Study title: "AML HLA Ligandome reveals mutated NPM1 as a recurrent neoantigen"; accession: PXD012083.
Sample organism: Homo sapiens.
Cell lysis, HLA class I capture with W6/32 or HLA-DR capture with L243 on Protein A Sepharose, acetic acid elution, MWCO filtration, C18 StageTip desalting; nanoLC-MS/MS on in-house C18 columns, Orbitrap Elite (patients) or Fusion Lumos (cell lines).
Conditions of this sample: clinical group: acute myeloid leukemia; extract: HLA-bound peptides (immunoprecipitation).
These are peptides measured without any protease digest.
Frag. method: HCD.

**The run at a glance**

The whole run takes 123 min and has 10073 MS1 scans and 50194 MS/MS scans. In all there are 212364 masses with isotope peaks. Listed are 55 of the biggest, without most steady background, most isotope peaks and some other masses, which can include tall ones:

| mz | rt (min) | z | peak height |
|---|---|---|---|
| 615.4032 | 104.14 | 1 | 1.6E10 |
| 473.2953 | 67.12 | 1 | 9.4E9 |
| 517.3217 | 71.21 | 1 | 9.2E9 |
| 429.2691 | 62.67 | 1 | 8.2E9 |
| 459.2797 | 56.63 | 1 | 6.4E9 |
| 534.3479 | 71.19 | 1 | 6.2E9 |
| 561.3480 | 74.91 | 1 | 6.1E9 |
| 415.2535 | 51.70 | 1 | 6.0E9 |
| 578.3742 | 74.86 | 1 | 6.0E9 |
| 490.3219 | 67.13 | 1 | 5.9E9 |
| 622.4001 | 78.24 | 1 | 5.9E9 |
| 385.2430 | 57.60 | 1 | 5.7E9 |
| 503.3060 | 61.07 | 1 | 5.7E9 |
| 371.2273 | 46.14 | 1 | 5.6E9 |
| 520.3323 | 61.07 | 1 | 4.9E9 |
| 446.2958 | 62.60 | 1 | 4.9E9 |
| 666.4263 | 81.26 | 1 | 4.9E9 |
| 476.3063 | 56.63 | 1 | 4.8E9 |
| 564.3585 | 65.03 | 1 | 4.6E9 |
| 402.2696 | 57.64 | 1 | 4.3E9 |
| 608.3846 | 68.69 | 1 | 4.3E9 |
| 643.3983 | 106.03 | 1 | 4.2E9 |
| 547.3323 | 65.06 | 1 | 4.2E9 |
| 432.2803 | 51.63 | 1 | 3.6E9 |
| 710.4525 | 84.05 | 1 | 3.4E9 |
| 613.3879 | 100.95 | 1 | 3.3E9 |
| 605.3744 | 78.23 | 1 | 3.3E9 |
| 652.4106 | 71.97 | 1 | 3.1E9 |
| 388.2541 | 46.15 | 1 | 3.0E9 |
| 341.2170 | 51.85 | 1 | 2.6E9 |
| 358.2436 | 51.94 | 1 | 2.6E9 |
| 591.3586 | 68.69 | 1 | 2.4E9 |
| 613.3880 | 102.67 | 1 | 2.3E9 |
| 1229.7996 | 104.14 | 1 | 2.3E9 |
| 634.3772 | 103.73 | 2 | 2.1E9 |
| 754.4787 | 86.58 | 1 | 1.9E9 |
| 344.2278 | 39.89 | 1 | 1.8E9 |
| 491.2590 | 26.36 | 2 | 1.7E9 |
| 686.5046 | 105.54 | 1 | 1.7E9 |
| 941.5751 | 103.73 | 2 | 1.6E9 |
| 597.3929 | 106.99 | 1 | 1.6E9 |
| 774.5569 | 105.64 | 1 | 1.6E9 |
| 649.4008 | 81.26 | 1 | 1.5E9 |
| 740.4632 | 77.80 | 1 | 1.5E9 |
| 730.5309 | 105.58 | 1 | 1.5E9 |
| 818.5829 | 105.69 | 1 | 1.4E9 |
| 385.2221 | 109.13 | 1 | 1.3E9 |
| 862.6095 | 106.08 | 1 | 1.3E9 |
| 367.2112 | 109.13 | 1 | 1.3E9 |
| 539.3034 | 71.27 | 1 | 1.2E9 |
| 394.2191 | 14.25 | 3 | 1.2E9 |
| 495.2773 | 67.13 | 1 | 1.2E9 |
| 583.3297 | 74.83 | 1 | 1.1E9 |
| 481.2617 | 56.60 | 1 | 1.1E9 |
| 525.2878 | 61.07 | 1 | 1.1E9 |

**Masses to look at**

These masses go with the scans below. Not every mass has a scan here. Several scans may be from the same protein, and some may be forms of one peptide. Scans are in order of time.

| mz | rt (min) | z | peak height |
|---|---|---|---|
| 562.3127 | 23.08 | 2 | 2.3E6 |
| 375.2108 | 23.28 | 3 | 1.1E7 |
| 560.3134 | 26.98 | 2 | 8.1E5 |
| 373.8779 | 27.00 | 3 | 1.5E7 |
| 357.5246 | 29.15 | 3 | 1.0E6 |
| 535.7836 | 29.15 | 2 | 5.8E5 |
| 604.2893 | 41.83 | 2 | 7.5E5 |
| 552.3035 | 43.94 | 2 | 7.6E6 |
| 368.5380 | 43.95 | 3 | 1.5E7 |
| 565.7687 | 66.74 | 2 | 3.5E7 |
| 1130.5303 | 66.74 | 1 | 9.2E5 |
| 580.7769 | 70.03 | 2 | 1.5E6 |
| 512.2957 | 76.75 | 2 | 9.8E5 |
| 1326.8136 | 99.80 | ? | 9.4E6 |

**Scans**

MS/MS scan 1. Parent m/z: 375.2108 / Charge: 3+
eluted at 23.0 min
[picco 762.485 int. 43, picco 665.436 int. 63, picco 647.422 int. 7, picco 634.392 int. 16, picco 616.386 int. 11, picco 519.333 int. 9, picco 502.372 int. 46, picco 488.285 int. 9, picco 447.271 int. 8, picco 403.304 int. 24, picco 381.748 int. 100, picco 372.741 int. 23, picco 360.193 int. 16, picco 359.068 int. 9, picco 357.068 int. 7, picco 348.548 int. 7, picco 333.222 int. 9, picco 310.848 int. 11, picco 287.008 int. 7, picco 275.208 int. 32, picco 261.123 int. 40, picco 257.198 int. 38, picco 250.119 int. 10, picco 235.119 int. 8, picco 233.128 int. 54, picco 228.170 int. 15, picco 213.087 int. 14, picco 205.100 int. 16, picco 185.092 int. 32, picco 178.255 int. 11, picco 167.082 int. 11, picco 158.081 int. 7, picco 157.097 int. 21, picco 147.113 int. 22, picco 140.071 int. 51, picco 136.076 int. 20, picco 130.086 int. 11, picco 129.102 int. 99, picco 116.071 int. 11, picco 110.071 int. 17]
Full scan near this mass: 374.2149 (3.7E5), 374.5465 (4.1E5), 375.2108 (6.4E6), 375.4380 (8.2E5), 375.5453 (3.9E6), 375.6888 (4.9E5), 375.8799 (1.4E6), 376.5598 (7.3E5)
Sequence: ETMPYVKKK
Assignment confidence: firm, 99%
Interpreted peaks: 129.102: y1-H2O+; 130.086: y1-NH3+; 136.076: imm Y; 147.113: y1+; 213.087: b2-H2O+; 228.170: internal VK; 233.128: internal PY-CO; 257.198: y2-H2O+; 261.123: internal PY; 275.208: y2+; 333.222: y5++; 360.193: internal PYV; 381.748: y6++; 403.304: y3+; 447.271: y7++; 488.285: internal PYVK; 502.372: y4+; 519.333: internal YVKK; 616.386: internal PYVKK; 665.436: y5+; 762.485: y6+

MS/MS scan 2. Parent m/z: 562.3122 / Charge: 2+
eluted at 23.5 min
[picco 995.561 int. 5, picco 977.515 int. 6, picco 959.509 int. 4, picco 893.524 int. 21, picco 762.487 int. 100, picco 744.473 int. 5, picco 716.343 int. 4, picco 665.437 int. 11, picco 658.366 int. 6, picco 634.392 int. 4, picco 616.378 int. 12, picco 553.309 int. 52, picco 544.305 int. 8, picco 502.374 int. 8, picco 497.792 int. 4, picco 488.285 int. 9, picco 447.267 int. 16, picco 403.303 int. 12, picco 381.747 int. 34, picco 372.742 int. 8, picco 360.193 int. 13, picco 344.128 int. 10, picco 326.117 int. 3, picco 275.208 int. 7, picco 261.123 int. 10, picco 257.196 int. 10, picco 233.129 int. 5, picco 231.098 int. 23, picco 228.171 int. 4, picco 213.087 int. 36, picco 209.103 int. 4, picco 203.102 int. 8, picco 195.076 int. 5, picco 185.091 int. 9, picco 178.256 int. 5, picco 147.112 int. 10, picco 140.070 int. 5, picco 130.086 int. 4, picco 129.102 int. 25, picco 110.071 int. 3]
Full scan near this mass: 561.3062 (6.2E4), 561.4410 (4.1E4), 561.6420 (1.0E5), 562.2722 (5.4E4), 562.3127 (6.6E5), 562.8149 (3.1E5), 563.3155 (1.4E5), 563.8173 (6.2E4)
Same neutral mass as scan 1, at another charge and at about the same time. Recurring here: that scan's y1+, y2+, y3+, y4+, y5+, y6+, y6++ and y7++.
Sequence: ETMPYVKKK
Assignment confidence: firm, 99%
Interpreted peaks: 129.102: y1-H2O+; 130.086: y1-NH3+; 147.112: y1+; 203.102: a2+; 213.087: b2-H2O+; 228.171: internal VK; 231.098: b2+; 233.129: internal PY-CO; 257.196: y2-H2O+; 261.123: internal PY; 275.208: y2+; 344.128: b3-H2O+; 360.193: internal PYV; 381.747: y6++; 403.303: y3+; 447.267: y7++; 488.285: internal PYVK; 497.792: y8++; 502.374: y4+; 553.309: prec-H2O++; 616.378: internal PYVKK; 665.437: y5+; 762.487: y6+; 893.524: y7+; 959.509: b8-H2O+; 977.515: b8+

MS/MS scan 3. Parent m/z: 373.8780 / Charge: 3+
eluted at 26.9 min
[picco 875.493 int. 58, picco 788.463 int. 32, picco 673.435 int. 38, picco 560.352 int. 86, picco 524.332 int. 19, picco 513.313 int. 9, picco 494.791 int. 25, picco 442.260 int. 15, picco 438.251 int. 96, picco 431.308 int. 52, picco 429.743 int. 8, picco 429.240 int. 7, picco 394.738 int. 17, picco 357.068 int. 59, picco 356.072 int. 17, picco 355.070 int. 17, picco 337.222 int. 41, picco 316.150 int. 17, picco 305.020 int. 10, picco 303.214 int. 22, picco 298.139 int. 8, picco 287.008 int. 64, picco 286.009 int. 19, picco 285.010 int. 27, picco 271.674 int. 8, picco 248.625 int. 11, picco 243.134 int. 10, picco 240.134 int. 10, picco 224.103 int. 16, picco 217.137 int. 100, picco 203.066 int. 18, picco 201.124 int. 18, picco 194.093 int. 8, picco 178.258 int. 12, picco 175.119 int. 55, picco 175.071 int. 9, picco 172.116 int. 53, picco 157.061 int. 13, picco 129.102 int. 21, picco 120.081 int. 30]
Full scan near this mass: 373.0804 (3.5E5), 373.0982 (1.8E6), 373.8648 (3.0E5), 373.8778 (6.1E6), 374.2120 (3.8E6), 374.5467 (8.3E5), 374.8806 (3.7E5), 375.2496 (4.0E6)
Sequence: MISDIEKKR
Assignment confidence: firm, 99%
Interpreted peaks: 175.071: internal SD-CO; 175.119: y1+; 201.124: internal IS; 203.066: internal SD; 217.137: a2+; 243.134: internal IE; 271.674: y4-H2O++; 298.139: internal ISD-H2O; 303.214: y2+; 316.150: internal ISD; 337.222: y5++; 394.738: y6++; 431.308: y3+; 438.251: y7++; 494.791: y8++; 560.352: y4+; 673.435: y5+; 788.463: y6+; 875.493: y7+

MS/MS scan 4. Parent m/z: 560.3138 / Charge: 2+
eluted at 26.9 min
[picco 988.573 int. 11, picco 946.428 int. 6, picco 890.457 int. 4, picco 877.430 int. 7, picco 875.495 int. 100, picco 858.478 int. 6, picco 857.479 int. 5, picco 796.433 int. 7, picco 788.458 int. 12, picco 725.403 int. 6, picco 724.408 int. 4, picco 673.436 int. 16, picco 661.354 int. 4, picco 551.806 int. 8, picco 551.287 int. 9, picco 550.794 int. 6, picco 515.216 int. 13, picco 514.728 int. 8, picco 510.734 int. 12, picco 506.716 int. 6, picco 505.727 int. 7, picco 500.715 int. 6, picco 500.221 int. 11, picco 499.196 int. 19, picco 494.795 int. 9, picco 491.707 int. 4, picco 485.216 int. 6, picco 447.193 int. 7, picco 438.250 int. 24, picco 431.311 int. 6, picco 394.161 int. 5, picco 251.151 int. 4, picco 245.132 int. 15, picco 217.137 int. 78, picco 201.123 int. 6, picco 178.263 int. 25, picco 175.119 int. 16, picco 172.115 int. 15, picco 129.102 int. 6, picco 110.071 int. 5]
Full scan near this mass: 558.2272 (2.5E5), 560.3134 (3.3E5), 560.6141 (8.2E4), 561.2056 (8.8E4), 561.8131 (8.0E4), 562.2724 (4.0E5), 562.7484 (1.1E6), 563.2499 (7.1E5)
The same neutral mass as scan 3, in a different charge state and at about the same time. The peaks in common include scan 3's y1+, y3+, y5+, y6+, y7+, y7++ and y8++.
Sequence: MISDIEKKR
Assignment confidence: firm, 99%
Interpreted peaks: 175.119: y1+; 201.123: internal IS; 217.137: a2+; 245.132: b2+; 431.311: y3+; 438.250: y7++; 447.193: b4+; 494.795: y8++; 551.806: prec-NH3++; 673.436: y5+; 788.458: y6+; 857.479: y7-H2O+; 858.478: y7-NH3+; 875.495: y7+; 988.573: y8+

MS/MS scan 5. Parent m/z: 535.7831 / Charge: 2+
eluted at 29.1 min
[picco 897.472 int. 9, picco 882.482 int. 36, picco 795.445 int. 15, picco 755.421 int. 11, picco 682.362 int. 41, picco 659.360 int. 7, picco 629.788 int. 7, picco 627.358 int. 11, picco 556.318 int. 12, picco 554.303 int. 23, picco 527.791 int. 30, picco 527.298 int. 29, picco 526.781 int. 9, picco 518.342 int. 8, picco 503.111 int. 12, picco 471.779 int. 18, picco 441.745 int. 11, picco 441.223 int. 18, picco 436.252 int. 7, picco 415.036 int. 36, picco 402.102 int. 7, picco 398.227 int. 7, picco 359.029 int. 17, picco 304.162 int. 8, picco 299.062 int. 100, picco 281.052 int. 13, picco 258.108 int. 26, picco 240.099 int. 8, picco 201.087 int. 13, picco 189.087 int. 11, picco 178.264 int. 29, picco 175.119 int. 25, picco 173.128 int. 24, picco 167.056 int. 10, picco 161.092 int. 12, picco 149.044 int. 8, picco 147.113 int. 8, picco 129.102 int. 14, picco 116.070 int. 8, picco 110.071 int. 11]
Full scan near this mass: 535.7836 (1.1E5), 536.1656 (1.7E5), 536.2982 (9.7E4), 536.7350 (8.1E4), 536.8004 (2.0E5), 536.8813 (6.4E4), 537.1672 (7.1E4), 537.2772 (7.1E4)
Sequence: STSIQIHER
Assignment confidence: fair, 80%
Close rivals: STSLQIHER (speculative, 15%)
Interpreted peaks (best match): 110.071: imm H; 161.092: a2+; 175.119: y1+; 189.087: b2+; 258.108: b3-H2O+; 304.162: y2+; 398.227: y6++; 441.223: y3+; 441.745: y7++; 526.781: prec-H2O++; 554.303: y4+; 682.362: y5+; 795.445: y6+; 882.482: y7+

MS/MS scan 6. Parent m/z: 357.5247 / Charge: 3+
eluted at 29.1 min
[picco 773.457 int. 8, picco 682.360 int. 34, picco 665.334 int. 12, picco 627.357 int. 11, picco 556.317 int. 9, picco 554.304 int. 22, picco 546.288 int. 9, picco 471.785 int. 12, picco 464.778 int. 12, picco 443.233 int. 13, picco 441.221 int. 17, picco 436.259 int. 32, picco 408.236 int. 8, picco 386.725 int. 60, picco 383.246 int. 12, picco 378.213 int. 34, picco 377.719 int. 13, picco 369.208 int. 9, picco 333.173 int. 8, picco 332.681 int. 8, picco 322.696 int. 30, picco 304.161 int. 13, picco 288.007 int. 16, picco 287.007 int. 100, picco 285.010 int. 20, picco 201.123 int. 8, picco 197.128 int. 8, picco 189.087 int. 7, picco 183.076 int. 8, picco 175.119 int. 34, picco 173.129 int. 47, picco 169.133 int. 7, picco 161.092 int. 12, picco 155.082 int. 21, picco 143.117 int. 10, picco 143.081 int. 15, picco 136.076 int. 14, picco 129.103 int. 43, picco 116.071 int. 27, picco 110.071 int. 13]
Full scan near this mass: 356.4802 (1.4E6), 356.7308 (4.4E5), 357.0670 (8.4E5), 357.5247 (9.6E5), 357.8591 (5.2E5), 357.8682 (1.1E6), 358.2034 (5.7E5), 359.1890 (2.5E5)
Sequence: STSIQIHER
Assignment confidence: fair, 80%
Close rivals: STSLQIHER (speculative, 15%)
Interpreted peaks (best match): 110.071: imm H; 161.092: a2+; 175.119: y1+; 189.087: b2+; 304.161: y2+; 332.681: y5-H2O++; 333.173: y5-NH3++; 441.221: y3+; 554.304: y4+; 665.334: y5-NH3+; 682.360: y5+

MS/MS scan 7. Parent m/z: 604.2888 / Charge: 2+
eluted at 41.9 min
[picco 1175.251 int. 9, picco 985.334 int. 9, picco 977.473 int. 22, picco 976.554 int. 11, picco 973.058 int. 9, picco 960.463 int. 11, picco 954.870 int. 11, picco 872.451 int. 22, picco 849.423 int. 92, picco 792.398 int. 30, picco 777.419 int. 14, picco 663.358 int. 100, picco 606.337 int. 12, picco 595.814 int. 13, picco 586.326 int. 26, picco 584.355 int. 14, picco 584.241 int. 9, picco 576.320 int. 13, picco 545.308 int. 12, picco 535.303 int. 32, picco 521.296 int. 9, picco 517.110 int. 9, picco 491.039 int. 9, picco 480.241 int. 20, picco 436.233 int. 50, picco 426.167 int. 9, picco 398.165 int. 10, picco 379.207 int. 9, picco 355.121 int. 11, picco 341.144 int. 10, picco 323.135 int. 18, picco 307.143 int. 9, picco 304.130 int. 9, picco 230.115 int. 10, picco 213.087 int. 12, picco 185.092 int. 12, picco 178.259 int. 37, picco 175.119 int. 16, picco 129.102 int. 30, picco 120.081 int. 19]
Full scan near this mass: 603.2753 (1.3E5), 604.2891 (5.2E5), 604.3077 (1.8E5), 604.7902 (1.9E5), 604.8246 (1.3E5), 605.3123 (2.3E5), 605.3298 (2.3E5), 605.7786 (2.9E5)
Sequence: ETQGEGAVGGFR
Assignment confidence: firm, 99%
Interpreted peaks: 120.081: imm F; 175.119: y1+; 213.087: b2-H2O+; 230.115: internal TQ; 341.144: b3-H2O+; 379.207: y3+; 398.165: b4-H2O+; 436.233: y4+; 480.241: y10-H2O++; 535.303: y5+; 584.241: b6-H2O+; 606.337: y6+; 663.358: y7+; 792.398: y8+; 849.423: y9+; 960.463: y10-NH3+; 977.473: y10+

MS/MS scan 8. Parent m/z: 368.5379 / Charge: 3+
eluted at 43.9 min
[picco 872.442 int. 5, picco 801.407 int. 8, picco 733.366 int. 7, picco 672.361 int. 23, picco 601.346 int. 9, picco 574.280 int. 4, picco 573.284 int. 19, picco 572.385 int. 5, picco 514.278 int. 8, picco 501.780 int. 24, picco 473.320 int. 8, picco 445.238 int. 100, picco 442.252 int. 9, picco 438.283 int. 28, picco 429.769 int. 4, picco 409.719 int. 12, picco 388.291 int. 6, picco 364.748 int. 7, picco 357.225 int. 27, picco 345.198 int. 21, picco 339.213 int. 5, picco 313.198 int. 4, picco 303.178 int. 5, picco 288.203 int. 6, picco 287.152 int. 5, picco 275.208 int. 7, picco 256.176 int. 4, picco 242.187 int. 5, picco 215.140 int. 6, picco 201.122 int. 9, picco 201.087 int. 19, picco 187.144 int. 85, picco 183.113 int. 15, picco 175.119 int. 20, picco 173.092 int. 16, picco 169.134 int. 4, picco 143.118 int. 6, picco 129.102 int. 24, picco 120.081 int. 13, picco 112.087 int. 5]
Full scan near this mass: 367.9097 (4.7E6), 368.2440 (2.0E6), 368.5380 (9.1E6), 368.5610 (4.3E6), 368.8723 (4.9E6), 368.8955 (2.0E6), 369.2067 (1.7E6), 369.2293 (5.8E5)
Sequence: TLAEVMRQR
Assignment confidence: firm, 99%
Interpreted peaks: 112.087: imm R-NH3; 173.092: internal AE-CO; 175.119: y1+; 187.144: a2+; 201.087: internal AE; 215.140: b2+; 287.152: y4-NH3++; 303.178: y2+; 345.198: y5++; 409.719: y6++; 442.252: y3-NH3+; 445.238: y7++; 501.780: y8++; 672.361: y5-NH3+; 801.407: y6-NH3+; 872.442: y7-NH3+

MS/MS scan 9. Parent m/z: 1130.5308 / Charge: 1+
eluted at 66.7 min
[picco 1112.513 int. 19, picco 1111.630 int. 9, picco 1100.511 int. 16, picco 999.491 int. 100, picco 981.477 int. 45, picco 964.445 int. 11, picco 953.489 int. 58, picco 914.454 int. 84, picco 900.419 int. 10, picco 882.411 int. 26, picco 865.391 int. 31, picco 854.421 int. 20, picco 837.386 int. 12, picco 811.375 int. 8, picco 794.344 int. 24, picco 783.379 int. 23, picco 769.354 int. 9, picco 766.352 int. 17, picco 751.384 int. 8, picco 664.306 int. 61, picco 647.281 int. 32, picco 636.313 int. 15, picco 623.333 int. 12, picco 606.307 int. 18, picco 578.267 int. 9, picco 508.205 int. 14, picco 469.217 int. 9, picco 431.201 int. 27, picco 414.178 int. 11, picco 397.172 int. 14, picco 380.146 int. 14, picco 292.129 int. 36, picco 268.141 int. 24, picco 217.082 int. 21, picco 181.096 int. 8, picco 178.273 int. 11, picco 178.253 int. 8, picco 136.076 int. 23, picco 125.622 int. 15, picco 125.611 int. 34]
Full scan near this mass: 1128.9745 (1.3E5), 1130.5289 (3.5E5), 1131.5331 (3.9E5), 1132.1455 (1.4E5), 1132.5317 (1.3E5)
Sequence: SEYQRFAVM
Assignment confidence: firm, 99%
Interpreted peaks: 136.076: imm Y; 217.082: b2+; 292.129: internal YQ; 380.146: b3+; 508.205: b4+; 606.307: y5-NH3+; 623.333: y5+; 636.313: a5+; 647.281: b5-NH3+; 664.306: b5+; 783.379: a6+; 794.344: b6-NH3+; 811.375: b6+; 854.421: a7+; 865.391: b7-NH3+; 882.411: b7+; 914.454: y7+; 953.489: a8+; 964.445: b8-NH3+; 981.477: b8+; 1112.513: prec-H2O+

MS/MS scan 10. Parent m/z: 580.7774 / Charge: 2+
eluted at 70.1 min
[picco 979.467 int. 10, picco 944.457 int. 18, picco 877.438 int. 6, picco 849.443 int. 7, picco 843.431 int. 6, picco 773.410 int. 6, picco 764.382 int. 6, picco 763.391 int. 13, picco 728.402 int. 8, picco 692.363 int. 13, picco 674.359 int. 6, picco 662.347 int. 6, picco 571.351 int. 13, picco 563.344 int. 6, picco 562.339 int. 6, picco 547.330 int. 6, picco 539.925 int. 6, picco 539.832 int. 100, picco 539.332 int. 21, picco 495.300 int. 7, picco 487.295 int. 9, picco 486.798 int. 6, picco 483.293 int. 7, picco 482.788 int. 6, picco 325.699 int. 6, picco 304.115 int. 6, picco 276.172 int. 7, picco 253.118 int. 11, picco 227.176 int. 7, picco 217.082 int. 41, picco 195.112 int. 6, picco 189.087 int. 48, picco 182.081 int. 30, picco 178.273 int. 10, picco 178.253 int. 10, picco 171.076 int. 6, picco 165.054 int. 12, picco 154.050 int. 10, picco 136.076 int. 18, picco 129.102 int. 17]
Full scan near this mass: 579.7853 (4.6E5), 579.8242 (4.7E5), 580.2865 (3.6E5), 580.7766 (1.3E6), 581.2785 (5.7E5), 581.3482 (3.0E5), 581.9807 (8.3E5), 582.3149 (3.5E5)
Sequence: SETDSFKLAY
Assignment confidence: firm, 99%
Interpreted peaks: 136.076: imm Y; 182.081: y1+; 189.087: a2+; 217.082: b2+; 253.118: y2+; 304.115: internal TDS; 728.402: y6+; 843.431: y7+; 944.457: y8+; 979.467: b9+

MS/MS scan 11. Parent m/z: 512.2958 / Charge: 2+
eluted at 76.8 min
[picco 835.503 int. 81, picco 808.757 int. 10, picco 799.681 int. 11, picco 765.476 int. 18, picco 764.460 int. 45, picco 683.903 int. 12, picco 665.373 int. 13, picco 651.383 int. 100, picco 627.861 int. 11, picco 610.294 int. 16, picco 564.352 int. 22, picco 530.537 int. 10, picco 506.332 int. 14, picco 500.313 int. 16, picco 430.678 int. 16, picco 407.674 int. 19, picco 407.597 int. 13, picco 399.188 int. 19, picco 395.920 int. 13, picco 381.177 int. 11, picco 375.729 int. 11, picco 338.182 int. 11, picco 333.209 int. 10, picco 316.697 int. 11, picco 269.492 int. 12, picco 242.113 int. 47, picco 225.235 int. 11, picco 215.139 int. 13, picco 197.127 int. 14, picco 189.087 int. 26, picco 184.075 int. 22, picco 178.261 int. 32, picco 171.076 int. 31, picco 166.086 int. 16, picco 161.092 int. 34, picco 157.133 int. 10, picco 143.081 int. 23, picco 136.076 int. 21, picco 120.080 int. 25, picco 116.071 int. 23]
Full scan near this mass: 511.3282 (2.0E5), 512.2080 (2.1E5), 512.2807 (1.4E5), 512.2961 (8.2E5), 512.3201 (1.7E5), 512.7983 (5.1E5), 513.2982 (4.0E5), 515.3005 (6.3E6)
Sequence: STALSLLYR
Assignment confidence: firm, 99%
Interpreted peaks: 136.076: imm Y; 161.092: a2+; 171.076: b2-H2O+; 189.087: b2+; 242.113: b3-H2O+; 338.182: y2+; 564.352: y4+; 651.383: y5+; 764.460: y6+; 835.503: y7+

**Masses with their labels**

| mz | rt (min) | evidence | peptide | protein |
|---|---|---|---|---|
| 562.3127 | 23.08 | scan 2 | ETMPYVKKK | RRM2B |
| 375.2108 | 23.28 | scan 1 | ETMPYVKKK | RRM2B |
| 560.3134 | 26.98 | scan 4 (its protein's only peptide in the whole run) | MISDIEKKR | CENPU (rests on one peptide) |
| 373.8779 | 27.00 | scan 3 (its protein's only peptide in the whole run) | MISDIEKKR | CENPU (rests on one peptide) |
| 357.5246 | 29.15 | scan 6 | STSIQIHER (I or L uncertain) | ZNF791 (or a close relative) |
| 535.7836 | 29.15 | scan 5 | STSIQIHER (I or L uncertain) | ZNF791 (or a close relative) |
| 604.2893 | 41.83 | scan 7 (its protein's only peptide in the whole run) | ETQGEGAVGGFR | SPNS3 (rests on one peptide) |
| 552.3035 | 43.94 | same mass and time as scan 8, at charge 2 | TLAEVMRQR | CLUH |
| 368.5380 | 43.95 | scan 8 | TLAEVMRQR | CLUH |
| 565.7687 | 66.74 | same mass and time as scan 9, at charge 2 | SEYQRFAVM | RRM2B |
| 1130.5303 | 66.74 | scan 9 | SEYQRFAVM | RRM2B |
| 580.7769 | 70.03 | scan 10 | SETDSFKLAY | SYNRG |
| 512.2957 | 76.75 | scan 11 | STALSLLYR | CLUH |
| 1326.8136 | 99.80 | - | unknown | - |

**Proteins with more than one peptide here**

- Scans 1, 2 and 9: 2 peptides of Ribonucleoside-diphosphate reductase subunit M2 B (RRM2B, Q7LG56). These scans cover residues 160-168 and 329-337 of its 351 residues.
- Scans 8 and 11: 2 peptides of Clustered mitochondria protein homolog (CLUH, O75153). These scans cover residues 774-782 and 1079-1087 of its 1309 residues.